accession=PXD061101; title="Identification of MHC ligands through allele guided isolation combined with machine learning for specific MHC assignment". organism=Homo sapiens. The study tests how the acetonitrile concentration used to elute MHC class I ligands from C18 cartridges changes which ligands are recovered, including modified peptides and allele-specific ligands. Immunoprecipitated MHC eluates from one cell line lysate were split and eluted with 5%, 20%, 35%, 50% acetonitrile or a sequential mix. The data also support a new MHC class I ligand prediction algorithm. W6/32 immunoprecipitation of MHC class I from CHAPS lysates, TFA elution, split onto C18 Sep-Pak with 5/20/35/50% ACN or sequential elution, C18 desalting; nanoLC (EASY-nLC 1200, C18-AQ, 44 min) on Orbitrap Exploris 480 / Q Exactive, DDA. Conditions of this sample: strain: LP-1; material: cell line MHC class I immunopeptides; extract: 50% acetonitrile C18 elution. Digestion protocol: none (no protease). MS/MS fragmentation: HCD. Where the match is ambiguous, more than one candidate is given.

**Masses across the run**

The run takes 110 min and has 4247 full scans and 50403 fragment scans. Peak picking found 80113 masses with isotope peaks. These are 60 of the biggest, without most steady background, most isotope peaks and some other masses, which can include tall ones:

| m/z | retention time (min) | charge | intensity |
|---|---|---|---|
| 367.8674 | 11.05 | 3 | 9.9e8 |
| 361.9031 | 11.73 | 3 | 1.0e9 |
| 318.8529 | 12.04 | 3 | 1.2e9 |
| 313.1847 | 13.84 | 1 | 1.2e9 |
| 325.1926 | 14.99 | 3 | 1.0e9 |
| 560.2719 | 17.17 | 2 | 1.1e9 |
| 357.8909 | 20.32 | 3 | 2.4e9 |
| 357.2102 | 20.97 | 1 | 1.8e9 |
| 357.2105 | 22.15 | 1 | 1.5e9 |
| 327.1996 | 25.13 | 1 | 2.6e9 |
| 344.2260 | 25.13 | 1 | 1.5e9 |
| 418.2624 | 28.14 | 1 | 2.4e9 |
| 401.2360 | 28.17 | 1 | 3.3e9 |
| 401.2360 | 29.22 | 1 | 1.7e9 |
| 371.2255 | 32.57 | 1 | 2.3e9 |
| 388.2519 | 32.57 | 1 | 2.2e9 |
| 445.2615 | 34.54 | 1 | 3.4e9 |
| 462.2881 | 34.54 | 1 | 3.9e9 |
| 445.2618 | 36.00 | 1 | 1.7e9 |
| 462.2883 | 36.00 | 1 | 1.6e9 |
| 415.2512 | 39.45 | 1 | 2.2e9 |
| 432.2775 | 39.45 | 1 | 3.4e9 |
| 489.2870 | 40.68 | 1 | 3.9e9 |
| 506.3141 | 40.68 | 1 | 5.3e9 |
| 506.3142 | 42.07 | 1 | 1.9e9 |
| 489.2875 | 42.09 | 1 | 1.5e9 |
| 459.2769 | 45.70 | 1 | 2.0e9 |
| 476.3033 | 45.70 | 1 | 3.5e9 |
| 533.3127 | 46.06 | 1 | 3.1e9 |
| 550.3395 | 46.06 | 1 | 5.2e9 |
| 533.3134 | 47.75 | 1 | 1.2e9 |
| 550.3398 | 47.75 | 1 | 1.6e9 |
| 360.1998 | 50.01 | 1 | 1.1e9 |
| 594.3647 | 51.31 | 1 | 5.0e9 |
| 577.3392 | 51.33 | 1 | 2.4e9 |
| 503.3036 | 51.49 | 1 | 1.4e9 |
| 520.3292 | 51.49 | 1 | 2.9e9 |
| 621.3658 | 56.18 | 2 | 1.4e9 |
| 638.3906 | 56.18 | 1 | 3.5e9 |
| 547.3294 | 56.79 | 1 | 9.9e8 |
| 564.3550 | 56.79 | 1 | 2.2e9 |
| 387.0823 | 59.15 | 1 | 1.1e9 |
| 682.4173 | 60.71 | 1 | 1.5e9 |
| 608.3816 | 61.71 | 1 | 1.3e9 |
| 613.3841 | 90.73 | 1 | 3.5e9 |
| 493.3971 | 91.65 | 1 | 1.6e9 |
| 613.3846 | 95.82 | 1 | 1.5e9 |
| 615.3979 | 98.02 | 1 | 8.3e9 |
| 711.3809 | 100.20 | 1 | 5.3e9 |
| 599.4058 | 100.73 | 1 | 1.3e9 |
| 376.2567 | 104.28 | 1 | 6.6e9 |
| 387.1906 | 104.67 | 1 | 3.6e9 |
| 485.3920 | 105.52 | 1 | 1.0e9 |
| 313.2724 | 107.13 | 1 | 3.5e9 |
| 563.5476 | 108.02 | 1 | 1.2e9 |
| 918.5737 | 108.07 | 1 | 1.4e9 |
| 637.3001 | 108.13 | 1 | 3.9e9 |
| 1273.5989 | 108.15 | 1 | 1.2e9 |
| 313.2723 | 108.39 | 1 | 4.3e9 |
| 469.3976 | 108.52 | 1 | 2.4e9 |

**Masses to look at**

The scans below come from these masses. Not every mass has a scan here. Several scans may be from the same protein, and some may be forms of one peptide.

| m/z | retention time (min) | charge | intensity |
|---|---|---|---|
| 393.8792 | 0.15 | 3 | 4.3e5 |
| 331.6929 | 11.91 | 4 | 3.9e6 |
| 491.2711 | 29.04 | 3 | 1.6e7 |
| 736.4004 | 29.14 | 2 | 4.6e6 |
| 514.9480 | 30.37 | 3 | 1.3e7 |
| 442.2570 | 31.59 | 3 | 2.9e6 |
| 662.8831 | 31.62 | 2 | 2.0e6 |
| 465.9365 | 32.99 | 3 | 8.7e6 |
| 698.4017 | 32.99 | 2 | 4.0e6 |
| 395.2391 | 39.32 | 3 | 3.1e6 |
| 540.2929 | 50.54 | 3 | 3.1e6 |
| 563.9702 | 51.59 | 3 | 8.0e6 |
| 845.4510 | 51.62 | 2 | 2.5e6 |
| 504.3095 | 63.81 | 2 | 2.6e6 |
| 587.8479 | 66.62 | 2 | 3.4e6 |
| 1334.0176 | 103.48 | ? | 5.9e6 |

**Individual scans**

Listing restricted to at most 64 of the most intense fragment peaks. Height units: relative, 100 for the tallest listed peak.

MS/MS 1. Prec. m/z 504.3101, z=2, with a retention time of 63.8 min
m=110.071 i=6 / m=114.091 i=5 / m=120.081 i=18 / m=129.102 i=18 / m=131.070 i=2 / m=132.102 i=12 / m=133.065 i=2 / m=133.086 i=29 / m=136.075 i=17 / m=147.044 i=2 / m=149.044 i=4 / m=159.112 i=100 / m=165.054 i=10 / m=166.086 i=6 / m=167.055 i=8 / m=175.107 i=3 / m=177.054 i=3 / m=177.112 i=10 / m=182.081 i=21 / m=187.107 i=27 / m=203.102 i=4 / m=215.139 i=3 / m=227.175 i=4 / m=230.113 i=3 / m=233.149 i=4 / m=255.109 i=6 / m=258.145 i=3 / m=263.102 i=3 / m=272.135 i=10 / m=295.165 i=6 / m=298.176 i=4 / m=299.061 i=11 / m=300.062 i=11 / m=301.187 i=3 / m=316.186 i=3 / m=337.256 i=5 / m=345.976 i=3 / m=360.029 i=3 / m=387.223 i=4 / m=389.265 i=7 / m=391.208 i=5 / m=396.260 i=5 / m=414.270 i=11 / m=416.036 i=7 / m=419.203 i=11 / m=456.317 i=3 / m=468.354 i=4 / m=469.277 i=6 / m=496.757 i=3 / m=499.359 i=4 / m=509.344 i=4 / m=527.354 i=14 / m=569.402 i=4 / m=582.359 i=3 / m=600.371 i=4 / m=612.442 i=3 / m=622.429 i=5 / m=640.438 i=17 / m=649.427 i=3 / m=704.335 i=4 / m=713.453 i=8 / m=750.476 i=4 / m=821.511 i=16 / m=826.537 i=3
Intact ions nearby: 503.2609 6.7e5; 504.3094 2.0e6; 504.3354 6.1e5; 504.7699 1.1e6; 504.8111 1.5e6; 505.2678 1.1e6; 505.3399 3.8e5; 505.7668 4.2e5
Assigned peaks: 136.08 is Imm-Y | 159.11 is a2 | 182.08 is y1 | 187.11 is b2 | 258.15 is b3 | 295.17 is y2 | 301.19 is internal ATK | 414.27 is internal ATKL | 456.32 is internal TKLL | 468.35 is internal KLLL | 469.28 is b5-H2O | 582.36 is b6-H2O | 600.37 is b6 | 649.43 is y5 | 713.45 is b7 | 750.48 is y6 | 821.51 is y7 | 826.54 is b8
Proposed peptides: {"SVATKLLLY": "99%"}
Protein: Ankyrin repeat domain-containing protein 26 (ANKRD26, Q9UPS8)

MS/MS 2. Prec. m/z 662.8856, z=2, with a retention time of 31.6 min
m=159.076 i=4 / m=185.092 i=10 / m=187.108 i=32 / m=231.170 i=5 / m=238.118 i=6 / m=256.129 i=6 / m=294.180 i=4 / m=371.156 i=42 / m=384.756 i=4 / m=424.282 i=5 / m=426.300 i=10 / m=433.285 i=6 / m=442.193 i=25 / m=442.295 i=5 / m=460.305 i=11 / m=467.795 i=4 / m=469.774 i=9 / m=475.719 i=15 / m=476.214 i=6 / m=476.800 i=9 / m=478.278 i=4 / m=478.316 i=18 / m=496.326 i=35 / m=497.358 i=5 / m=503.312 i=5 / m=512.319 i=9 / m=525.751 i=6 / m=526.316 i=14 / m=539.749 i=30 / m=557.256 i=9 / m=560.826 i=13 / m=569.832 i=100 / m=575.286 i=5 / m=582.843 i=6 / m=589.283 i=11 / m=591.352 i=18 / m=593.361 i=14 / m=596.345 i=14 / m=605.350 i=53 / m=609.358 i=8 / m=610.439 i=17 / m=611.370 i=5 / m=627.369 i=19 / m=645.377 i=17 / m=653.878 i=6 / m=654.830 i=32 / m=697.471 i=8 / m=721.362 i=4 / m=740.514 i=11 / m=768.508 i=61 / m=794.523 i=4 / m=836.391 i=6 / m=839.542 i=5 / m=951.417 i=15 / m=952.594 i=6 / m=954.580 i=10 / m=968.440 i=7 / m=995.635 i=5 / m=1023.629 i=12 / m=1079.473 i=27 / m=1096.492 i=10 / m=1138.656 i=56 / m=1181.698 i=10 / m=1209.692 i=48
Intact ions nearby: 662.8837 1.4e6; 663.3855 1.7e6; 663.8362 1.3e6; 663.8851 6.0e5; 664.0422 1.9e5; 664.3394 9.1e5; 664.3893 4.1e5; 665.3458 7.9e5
Assigned peaks: 159.08 is internal SA | 185.09 is internal PS | 187.11 is y2 | 238.12 is internal SAP-H2O | 256.13 is internal SAP | 371.16 is internal PSAD | 384.76 is b7++ | 424.28 is b8-H2O++ | 433.29 is b8++ | 442.19 is y5-H2O | 467.80 is b9-H2O++ | 476.80 is b9++ | 497.36 is b4 | 503.31 is b10-H2O++ | 512.32 is b10++ | 557.26 is y6 | 560.83 is b11-H2O++ | 569.83 is b11++ | 596.35 is b12-H2O++ | 605.35 is b12++ | 610.44 is b5 | 653.88 is precursor-H2O++ | 697.47 is b6 | 740.51 is a7 | 768.51 is b7 | 952.59 is b9 | 995.64 is a10 | 1023.63 is b10 | 1138.66 is b11 | 1181.70 is a12 | 1209.69 is b12
Proposed peptides: {"KRVIISAPSADAP": "99%"}
Protein: Glyceraldehyde-3-phosphate dehydrogenase (GAPDH, P04406)

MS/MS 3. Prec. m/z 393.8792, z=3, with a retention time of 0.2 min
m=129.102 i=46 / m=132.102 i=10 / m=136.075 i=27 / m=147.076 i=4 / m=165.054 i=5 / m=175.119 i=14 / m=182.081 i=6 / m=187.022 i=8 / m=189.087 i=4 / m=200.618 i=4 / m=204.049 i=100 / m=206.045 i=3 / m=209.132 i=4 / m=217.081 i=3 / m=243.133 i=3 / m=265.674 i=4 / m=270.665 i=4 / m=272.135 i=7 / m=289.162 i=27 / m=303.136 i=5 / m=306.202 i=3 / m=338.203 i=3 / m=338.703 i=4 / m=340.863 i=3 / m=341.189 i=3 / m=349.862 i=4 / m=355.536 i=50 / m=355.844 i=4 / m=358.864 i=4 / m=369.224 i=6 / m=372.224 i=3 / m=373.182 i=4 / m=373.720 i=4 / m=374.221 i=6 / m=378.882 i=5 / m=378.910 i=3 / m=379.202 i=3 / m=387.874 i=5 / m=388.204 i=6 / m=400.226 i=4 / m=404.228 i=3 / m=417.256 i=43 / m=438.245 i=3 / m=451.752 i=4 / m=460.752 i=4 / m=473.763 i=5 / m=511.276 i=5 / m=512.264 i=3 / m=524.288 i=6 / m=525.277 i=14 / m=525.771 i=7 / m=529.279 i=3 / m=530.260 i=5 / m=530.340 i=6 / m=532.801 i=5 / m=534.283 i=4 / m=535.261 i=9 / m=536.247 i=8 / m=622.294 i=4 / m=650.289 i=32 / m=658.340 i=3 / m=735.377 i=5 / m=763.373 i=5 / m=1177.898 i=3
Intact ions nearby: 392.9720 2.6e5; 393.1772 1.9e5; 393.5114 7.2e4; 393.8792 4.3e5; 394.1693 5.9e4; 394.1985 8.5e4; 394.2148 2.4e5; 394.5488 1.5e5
Assigned peaks: 136.08 is Imm-Y | 175.12 is y1 | 189.09 is a2 | 200.62 is y3-NH3++ | 209.13 is y3++ | 217.08 is b2 | 265.67 is y4++ | 272.14 is y2-NH3 | 289.16 is y2 | 355.54 is y8+++ | 373.18 is b3 | 387.87 is precursor-H2O+++ | 388.20 is precursor-NH3+++ | 400.23 is y3-NH3 | 404.23 is y6++ | 417.26 is y3 | 473.76 is y7-NH3++ | 524.29 is y8-NH3++ | 530.34 is y4 | 532.80 is y8++ | 535.26 is internal TRYN | 536.25 is b4 | 622.29 is a5 | 650.29 is b5 | 735.38 is a6 | 763.37 is b6
Proposed peptides: {"DTRYNIKNR": "99%"}
Protein: Protein Largen (PRR16, Q569H4)

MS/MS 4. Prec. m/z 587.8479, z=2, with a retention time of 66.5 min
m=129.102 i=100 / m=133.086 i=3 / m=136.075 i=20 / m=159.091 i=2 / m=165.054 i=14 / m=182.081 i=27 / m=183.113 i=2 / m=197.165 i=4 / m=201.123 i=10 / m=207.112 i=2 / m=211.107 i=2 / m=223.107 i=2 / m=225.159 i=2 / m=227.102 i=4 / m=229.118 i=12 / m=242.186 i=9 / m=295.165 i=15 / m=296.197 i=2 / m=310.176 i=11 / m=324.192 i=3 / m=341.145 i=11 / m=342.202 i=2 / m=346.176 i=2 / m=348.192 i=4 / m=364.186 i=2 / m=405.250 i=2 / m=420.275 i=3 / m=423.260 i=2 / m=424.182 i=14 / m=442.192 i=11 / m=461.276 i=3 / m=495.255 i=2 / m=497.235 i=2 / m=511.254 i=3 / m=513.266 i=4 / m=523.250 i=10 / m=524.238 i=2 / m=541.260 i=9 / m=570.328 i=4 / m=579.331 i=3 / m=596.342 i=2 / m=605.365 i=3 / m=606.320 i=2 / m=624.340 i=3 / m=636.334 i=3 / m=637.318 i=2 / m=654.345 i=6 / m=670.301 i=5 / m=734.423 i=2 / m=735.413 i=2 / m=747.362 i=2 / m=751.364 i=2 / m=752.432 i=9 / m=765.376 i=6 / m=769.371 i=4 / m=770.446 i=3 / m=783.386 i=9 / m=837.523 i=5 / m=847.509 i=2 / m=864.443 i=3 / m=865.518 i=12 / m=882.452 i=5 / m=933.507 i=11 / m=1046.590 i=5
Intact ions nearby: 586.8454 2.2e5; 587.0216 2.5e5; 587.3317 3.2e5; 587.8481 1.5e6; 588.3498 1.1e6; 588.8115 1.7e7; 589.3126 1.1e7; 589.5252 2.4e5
Assigned peaks: 136.08 is Imm-Y | 182.08 is y1 | 225.16 is b2-NH3 | 242.19 is b2 | 310.18 is y2 | 346.18 is internal LYS-H2O | 348.19 is internal SLF | 364.19 is internal LYS | 405.25 is b3 | 423.26 is y3 | 461.28 is internal SLFL | 511.25 is internal YSLF | 570.33 is y4 | 579.33 is precursor-NH3++ | 605.37 is b5 | 734.42 is b6-H2O | 735.41 is b6-NH3 | 752.43 is b6 | 770.45 is y6 | 837.52 is a7 | 847.51 is b7-H2O | 865.52 is b7 | 933.51 is y7 | 1046.59 is y8
Proposed peptides: {"KLYSLFLKY": "99%"}
Protein: Succinate--CoA ligase [ADP-forming] subunit beta, mitochondrial (SUCLA2, Q9P2R7)

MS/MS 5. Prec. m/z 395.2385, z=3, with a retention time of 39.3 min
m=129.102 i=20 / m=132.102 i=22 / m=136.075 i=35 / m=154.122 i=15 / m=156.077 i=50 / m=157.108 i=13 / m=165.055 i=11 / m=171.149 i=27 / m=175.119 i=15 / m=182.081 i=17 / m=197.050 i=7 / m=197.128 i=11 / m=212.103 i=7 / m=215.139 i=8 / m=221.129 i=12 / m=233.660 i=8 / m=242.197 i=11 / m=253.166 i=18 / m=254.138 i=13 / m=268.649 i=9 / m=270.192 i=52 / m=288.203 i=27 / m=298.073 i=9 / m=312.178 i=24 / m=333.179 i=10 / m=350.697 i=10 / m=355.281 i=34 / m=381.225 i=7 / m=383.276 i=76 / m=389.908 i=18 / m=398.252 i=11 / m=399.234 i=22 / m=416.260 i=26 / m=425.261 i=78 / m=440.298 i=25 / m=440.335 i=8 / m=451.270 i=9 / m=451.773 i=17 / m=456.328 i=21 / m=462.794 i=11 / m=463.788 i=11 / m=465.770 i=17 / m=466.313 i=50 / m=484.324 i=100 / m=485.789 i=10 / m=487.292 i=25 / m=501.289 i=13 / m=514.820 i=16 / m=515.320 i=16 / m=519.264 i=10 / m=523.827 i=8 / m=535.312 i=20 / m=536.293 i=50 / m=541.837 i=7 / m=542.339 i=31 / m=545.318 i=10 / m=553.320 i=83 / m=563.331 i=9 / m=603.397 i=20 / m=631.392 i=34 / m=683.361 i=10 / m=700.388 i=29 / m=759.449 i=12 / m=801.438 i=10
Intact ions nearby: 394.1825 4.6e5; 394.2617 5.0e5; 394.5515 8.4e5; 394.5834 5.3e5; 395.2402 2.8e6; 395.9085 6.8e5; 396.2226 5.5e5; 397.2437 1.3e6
Assigned peaks: 156.08 is y1 | 197.13 is internal IT-H2O | 215.14 is internal IT | 233.66 is b4-H2O++ | 242.20 is a2 | 253.17 is b2-NH3 | 268.65 is y4-NH3++ | 270.19 is b2 | 312.18 is y2 | 350.70 is y5++ | 355.28 is a3 | 383.28 is b3 | 398.25 is internal QLR | 425.26 is y3 | 456.33 is a4 | 466.31 is b4-H2O | 484.32 is b4 | 514.82 is b8++ | 515.32 is b8++ iso1 | 535.31 is y4-H2O | 536.29 is y4-NH3 | 545.32 is internal FQLR | 553.32 is y4 | 603.40 is a5 | 631.39 is b5 | 683.36 is y5-NH3 | 700.39 is y5 | 759.45 is b6 | 801.44 is y6
Proposed peptides: {"RLITFQLRH": "99%"}
Protein: E3 ubiquitin-protein ligase TRIM33 (TRIM33, Q9UPN9)

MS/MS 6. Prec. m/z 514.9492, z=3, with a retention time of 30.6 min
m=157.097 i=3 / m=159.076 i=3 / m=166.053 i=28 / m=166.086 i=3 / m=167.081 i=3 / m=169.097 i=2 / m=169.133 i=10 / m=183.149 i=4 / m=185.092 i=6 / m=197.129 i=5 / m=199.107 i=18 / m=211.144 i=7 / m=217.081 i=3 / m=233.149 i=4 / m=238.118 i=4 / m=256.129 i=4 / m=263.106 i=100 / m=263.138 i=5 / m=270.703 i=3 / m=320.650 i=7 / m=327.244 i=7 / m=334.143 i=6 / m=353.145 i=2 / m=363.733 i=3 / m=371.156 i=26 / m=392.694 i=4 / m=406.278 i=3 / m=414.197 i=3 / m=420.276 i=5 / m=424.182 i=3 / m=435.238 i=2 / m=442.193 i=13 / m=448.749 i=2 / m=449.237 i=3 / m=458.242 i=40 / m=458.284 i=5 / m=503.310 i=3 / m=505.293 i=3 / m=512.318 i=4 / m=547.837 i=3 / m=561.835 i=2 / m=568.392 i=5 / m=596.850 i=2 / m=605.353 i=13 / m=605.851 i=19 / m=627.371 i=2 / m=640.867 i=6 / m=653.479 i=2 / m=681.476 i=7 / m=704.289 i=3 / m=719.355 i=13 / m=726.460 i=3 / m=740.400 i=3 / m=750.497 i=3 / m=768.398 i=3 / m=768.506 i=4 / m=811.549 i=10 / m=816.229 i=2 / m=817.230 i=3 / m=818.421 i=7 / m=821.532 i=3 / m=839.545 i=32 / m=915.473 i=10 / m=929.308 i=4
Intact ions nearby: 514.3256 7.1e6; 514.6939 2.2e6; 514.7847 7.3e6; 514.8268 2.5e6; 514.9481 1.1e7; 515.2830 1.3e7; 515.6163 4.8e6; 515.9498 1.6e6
Assigned peaks: 157.10 is internal PS-CO | 159.08 is internal SA | 166.05 is y1 | 167.08 is internal PS-H2O | 169.10 is internal AP | 185.09 is internal PS | 199.11 is y2-CH4SO | 238.12 is internal SAP-H2O | 256.13 is internal SAP | 263.11 is y2 | 334.14 is y3 | 371.16 is internal PSAD | 420.28 is b8++ | 442.19 is internal PSADA | 503.31 is b10-H2O++ | 512.32 is b10++ | 547.84 is b11++ | 568.39 is b5 | 605.35 is b12++ | 605.85 is b12++ iso1 | 640.87 is b13++ | 653.48 is a6 | 681.48 is b6 | 704.29 is y7 | 750.50 is b7-H2O | 768.51 is b7 | 811.55 is a8 | 821.53 is b8-H2O | 839.55 is b8
Proposed peptides: {"AKRVIISAPSADAPM[Oxidation]": "99%"}
Protein: Glyceraldehyde-3-phosphate dehydrogenase (GAPDH, P04406)

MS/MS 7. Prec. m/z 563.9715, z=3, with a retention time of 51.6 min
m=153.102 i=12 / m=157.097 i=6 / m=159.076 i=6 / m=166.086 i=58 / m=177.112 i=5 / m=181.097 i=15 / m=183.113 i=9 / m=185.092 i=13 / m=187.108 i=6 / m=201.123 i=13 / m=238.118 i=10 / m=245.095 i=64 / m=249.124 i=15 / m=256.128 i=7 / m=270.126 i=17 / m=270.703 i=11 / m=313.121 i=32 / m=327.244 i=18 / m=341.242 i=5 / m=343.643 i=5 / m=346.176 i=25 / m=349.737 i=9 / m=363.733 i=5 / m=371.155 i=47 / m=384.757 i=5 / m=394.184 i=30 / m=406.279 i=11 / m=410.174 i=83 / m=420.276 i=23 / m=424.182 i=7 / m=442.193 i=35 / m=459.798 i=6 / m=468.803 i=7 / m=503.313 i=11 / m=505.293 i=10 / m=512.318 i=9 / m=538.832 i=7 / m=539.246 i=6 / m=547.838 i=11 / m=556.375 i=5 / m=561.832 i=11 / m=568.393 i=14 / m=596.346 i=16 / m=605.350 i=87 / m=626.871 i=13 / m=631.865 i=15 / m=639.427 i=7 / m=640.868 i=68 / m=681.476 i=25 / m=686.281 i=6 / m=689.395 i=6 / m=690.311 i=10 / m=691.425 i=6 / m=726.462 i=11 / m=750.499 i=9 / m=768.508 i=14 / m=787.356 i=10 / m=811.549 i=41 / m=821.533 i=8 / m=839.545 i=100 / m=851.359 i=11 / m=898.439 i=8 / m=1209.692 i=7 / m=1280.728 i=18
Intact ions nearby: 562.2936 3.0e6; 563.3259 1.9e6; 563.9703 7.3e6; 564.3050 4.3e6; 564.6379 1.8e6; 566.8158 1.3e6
Relative to scan 6, the neutral mass is about 147.07 Da heavier. Recurring here: scan 6's b6, b7, b8, b8++, b10++, b11++, b12++ and b13++. Shifted by that mass: scan 6's y1 to 313.12 (y2 here), y2 to 410.17 (y3 here), y7 to 851.36 (y8 here).
Assigned peaks: 157.10 is internal PS-CO | 159.08 is internal SA | 166.09 is y1 | 183.11 is b2-NH3 | 185.09 is internal PS | 201.12 is internal IS | 238.12 is internal SAP-H2O | 245.10 is internal PM[Oxidation] | 249.12 is y2-CH4SO | 256.13 is internal SAP | 313.12 is y2 | 341.24 is b6++ | 346.18 is y3-CH4SO | 371.16 is internal PSAD | 384.76 is b7++ | 410.17 is y3 | 420.28 is b8++ | 442.19 is internal PSADA | 459.80 is b9-H2O++ | 468.80 is b9++ | 503.31 is b10-H2O++ | 512.32 is b10++ | 538.83 is b11-H2O++ | 539.25 is internal PSADAP | 547.84 is b11++ | 568.39 is b5 | 596.35 is b12-H2O++ | 605.35 is b12++ | 631.87 is b13-H2O++ | 640.87 is b13++ | 681.48 is b6 | 689.40 is b14++ | 690.31 is y7-CH4SO | 750.50 is b7-H2O | 768.51 is b7 | 787.36 is y8-CH4SO | 811.55 is a8 | 821.53 is b8-H2O | 839.55 is b8 | 851.36 is y8 | 1209.69 is b12 | 1280.73 is b13
Proposed peptides: {"AKRVIISAPSADAPM[Oxidation]F": "99%"}
Protein: Glyceraldehyde-3-phosphate dehydrogenase (GAPDH, P04406)

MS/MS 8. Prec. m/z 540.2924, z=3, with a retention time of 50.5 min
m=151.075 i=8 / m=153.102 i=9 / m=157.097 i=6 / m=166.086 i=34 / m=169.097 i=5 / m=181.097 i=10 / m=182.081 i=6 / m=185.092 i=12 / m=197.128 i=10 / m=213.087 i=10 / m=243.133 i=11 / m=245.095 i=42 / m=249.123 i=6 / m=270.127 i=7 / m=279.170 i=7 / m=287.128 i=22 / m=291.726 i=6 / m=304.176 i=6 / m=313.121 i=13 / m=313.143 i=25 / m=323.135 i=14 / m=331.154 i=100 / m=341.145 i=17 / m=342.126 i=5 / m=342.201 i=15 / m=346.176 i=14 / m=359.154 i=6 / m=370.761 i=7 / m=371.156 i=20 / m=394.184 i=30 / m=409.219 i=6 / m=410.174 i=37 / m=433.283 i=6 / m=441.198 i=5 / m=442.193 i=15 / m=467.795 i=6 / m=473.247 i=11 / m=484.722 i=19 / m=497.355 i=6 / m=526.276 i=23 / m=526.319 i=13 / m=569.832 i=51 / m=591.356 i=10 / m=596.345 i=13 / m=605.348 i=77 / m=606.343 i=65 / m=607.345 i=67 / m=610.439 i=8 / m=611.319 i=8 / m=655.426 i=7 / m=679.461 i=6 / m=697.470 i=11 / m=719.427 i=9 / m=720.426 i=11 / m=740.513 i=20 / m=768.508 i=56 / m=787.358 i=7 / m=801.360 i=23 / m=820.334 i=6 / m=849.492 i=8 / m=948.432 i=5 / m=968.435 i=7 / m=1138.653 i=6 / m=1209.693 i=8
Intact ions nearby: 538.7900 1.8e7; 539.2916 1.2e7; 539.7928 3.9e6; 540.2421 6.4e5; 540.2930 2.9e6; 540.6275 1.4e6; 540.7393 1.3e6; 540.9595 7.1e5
Against scan 7, this peptide measures about 71.04 Da lighter. Recurring here: scan 7's y1, y2 and y3. Shifted by that mass, divided by the ion's charge: scan 7's b5 to 497.36 (b4 here), b6 to 610.44 (b5 here), b7 to 697.47 (b6 here), b8 to 768.51 (b7 here), b9++ to 433.28 (b8++ here).
Assigned peaks: 166.09 is y1 | 249.12 is y2-CH4SO | 313.12 is y2 | 346.18 is y3-CH4SO | 371.16 is internal PSAD | 410.17 is y3 | 433.28 is b8++ | 442.19 is internal PSADA | 467.80 is b9-H2O++ | 497.36 is b4 | 569.83 is b11++ | 596.35 is b12-H2O++ | 605.35 is b12++ | 610.44 is b5 | 679.46 is b6-H2O | 697.47 is b6 | 740.51 is a7 | 768.51 is b7 | 787.36 is y8-CH4SO | 1138.65 is b11 | 1209.69 is b12
Proposed peptides: {"KRVIISAPSADAPM[Oxidation]F": "99%"}
Protein: Glyceraldehyde-3-phosphate dehydrogenase (GAPDH, P04406)

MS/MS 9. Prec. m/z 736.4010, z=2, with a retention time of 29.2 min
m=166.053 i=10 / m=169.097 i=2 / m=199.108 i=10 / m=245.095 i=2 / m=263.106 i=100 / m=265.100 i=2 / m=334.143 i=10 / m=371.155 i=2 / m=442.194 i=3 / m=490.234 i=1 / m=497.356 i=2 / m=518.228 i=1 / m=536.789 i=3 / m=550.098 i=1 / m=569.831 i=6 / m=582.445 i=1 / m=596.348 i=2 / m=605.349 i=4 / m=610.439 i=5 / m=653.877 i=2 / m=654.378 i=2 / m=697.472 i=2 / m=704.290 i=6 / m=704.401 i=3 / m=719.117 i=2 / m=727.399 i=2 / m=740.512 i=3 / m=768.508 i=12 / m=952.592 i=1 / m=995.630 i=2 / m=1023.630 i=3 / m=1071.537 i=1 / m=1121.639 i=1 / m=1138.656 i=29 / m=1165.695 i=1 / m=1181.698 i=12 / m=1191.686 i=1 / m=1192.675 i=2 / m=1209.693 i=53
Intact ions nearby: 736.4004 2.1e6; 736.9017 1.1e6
Against scan 6, this peptide measures about 71.04 Da lighter. The peaks in common include that scan's y1, y2, y3 and y7. Shifted by that mass, divided by the ion's charge: scan 6's b5 to 497.36 (b4 here), b6 to 610.44 (b5 here), b7 to 697.47 (b6 here), b8 to 768.51 (b7 here), b12++ to 569.83 (b11++ here).
Assigned peaks: 166.05 is y1 | 169.10 is internal AP | 199.11 is y2-CH4SO | 245.10 is y2-H2O | 263.11 is y2 | 334.14 is y3 | 371.16 is internal PSAD | 442.19 is internal PSADA | 497.36 is b4 | 569.83 is b11++ | 582.45 is a5 | 596.35 is b12-H2O++ | 605.35 is b12++ | 610.44 is b5 | 653.88 is b13++ | 654.38 is b13++ iso1 | 697.47 is b6 | 704.29 is y7 | 704.40 is precursor-CH4SO++ | 727.40 is precursor-H2O++ | 740.51 is a7 | 768.51 is b7 | 952.59 is b9 | 995.63 is a10 | 1023.63 is b10 | 1121.64 is b11-NH3 | 1138.66 is b11 | 1181.70 is a12 | 1191.69 is b12-H2O | 1192.68 is b12-NH3 | 1209.69 is b12
Proposed peptides: {"KRVIISAPSADAPM[Oxidation]": "99%"}
Protein: Glyceraldehyde-3-phosphate dehydrogenase (GAPDH, P04406)

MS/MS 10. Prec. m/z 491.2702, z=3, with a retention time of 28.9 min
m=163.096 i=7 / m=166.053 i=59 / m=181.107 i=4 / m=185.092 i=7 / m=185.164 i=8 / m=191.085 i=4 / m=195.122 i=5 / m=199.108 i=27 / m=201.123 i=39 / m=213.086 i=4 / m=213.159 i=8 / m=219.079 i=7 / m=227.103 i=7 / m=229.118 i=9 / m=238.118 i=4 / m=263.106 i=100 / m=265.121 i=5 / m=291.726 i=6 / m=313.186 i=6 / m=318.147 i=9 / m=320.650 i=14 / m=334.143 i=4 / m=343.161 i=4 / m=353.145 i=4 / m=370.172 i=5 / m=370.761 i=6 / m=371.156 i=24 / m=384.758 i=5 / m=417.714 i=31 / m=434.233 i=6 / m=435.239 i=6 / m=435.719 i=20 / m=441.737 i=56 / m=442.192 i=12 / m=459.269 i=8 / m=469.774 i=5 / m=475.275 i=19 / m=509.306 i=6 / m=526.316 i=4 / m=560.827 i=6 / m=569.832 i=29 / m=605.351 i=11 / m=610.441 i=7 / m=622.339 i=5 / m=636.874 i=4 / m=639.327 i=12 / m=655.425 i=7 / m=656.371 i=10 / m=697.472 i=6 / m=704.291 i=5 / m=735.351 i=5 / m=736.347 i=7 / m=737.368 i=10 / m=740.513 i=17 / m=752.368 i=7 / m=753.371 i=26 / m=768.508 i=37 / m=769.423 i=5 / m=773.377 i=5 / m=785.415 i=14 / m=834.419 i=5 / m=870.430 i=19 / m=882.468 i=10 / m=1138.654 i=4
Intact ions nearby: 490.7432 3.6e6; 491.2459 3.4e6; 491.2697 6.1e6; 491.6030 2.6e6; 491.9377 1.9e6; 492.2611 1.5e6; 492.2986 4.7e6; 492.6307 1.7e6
Same neutral mass as scan 9, at another charge and at about the same time. The peaks in common include scan 9's b7, b11, b11++, b12++, y1, y2, y3 and y7.
Assigned peaks: 166.05 is y1 | 199.11 is y2-CH4SO | 263.11 is y2 | 334.14 is y3 | 343.16 is internal SAPS | 371.16 is internal PSAD | 384.76 is b7++ | 442.19 is internal PSADA | 560.83 is b11-H2O++ | 569.83 is b11++ | 605.35 is b12++ | 610.44 is b5 | 697.47 is b6 | 704.29 is y7 | 740.51 is a7 | 768.51 is b7 | 1138.65 is b11
Proposed peptides: {"KRVIISAPSADAPM[Oxidation]": "90%"}
Protein: Glyceraldehyde-3-phosphate dehydrogenase (GAPDH, P04406)

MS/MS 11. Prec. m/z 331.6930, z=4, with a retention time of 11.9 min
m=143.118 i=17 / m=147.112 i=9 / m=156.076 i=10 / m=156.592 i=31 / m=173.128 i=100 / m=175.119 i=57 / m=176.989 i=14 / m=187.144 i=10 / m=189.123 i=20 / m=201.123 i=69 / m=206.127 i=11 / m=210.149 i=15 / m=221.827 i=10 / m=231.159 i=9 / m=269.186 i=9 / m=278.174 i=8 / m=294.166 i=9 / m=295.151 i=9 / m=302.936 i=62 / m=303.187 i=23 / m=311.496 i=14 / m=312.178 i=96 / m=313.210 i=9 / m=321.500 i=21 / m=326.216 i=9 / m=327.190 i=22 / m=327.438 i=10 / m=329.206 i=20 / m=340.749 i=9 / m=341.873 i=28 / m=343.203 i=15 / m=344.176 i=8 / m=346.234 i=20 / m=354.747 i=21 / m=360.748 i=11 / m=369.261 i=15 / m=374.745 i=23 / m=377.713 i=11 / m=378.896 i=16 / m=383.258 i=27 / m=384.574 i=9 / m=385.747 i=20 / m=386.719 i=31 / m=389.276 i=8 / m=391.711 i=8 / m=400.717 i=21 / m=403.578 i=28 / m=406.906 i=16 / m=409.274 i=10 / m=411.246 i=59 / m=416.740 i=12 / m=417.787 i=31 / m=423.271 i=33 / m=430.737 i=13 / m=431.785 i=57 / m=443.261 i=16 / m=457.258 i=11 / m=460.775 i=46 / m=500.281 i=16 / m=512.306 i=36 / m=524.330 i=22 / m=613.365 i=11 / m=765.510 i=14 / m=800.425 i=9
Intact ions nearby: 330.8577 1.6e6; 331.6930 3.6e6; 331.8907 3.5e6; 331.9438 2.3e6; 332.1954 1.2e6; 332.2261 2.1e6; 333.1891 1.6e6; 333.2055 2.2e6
Assigned peaks: 156.59 is y2++ | 175.12 is y1 | 206.13 is y3++ | 294.17 is y2-H2O | 295.15 is y2-NH3 | 302.94 is y10++++ | 303.19 is y10++++ iso1 | 312.18 is y2 | 327.19 is precursor-H2O++++ | 327.44 is precursor-NH3++++ | 341.87 is y8+++ | 344.18 is b6++ | 384.57 is y9+++ | 391.71 is b7-H2O++ | 400.72 is b7++ | 403.58 is y10+++ | 411.25 is y3 | 457.26 is b8++ | 500.28 is internal ERTL | 512.31 is y8++ | 524.33 is y4 | 800.43 is b7
Proposed peptides: {"DGKERTLLVHR": "99%"}
Protein: RNA-splicing ligase RtcB homolog (RTCB, Q9Y3I0)

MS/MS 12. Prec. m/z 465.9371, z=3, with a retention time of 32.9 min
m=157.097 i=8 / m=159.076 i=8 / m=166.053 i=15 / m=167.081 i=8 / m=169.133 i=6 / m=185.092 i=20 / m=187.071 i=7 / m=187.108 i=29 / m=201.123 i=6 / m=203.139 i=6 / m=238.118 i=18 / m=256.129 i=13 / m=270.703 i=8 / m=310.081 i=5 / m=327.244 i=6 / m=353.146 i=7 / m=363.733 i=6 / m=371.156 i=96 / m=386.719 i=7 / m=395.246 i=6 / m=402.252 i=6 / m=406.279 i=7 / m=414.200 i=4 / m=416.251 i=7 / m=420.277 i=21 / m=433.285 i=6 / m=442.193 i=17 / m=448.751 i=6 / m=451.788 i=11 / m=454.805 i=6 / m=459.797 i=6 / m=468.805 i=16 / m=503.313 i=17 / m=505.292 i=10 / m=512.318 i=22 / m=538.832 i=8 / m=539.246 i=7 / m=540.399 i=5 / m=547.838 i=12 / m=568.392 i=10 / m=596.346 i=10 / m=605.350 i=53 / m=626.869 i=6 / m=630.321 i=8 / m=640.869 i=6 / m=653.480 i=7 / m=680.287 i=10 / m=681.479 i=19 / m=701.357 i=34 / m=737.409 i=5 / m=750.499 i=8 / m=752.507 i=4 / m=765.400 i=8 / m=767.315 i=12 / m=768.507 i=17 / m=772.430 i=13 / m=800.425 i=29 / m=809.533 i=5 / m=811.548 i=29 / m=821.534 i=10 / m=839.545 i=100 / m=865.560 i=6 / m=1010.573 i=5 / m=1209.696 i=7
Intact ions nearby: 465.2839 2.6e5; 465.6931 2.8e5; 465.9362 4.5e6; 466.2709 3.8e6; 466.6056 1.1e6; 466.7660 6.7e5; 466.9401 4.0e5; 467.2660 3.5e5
Relative to scan 2, this peptide measures about 71.03 Da heavier. Shared peaks include that scan's y2. Moved by the same mass, divided by the ion's charge: that scan's b4 to 568.39 (b5 here), b5 to 681.48 (b6 here), b6 to 768.51 (b7 here), b7 to 839.55 (b8 here), b7++ to 420.28 (b8++ here).
Assigned peaks: 157.10 is internal PS-CO | 159.08 is internal SA | 167.08 is internal PS-H2O | 185.09 is internal PS | 187.07 is internal AD | 187.11 is y2 | 201.12 is internal IS | 238.12 is internal SAP-H2O | 256.13 is internal SAP | 371.16 is internal PSAD | 420.28 is b8++ | 442.19 is y5-H2O | 459.80 is b9-H2O++ | 468.81 is b9++ | 503.31 is b10-H2O++ | 512.32 is b10++ | 538.83 is b11-H2O++ | 539.25 is y6-H2O | 540.40 is a5 | 547.84 is b11++ | 568.39 is b5 | 596.35 is b12-H2O++ | 605.35 is b12++ | 640.87 is b13++ | 653.48 is a6 | 681.48 is b6 | 750.50 is b7-H2O | 768.51 is b7 | 811.55 is a8 | 821.53 is b8-H2O | 839.55 is b8 | 1209.70 is b12
Proposed peptides: {"AKRVIISAPSADAP": "99%"}
Protein: Glyceraldehyde-3-phosphate dehydrogenase (GAPDH, P04406)

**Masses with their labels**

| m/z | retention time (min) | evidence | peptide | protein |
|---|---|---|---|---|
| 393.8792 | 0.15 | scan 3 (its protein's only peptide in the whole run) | DTRYNIKNR | PRR16 (rests on one peptide) |
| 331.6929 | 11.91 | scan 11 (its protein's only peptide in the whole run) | DGKERTLLVHR | RTCB (rests on one peptide) |
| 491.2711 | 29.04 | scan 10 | KRVIISAPSADAPM[Oxidation] | GAPDH |
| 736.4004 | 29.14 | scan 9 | KRVIISAPSADAPM[Oxidation] | GAPDH |
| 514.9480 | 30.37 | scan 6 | AKRVIISAPSADAPM[Oxidation] | GAPDH |
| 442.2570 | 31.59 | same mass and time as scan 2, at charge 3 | KRVIISAPSADAP | GAPDH |
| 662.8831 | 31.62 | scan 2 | KRVIISAPSADAP | GAPDH |
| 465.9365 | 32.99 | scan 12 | AKRVIISAPSADAP | GAPDH |
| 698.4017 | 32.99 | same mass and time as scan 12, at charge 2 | AKRVIISAPSADAP | GAPDH |
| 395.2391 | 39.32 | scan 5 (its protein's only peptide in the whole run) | RLITFQLRH | TRIM33 (rests on one peptide) |
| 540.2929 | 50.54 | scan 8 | KRVIISAPSADAPM[Oxidation]F | GAPDH |
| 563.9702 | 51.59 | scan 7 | AKRVIISAPSADAPM[Oxidation]F | GAPDH |
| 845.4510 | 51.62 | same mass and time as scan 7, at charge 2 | AKRVIISAPSADAPM[Oxidation]F | GAPDH |
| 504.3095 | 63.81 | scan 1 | SVATKLLLY | ANKRD26 |
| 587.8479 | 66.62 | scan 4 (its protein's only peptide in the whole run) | KLYSLFLKY | SUCLA2 (rests on one peptide) |
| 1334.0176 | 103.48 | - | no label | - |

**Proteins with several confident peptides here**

- Scans 2, 6, 7, 8, 9, 10 and 12: 6 peptides of Glyceraldehyde-3-phosphate dehydrogenase (GAPDH, P04406). These scans cover residues 116-131 of its 335 residues.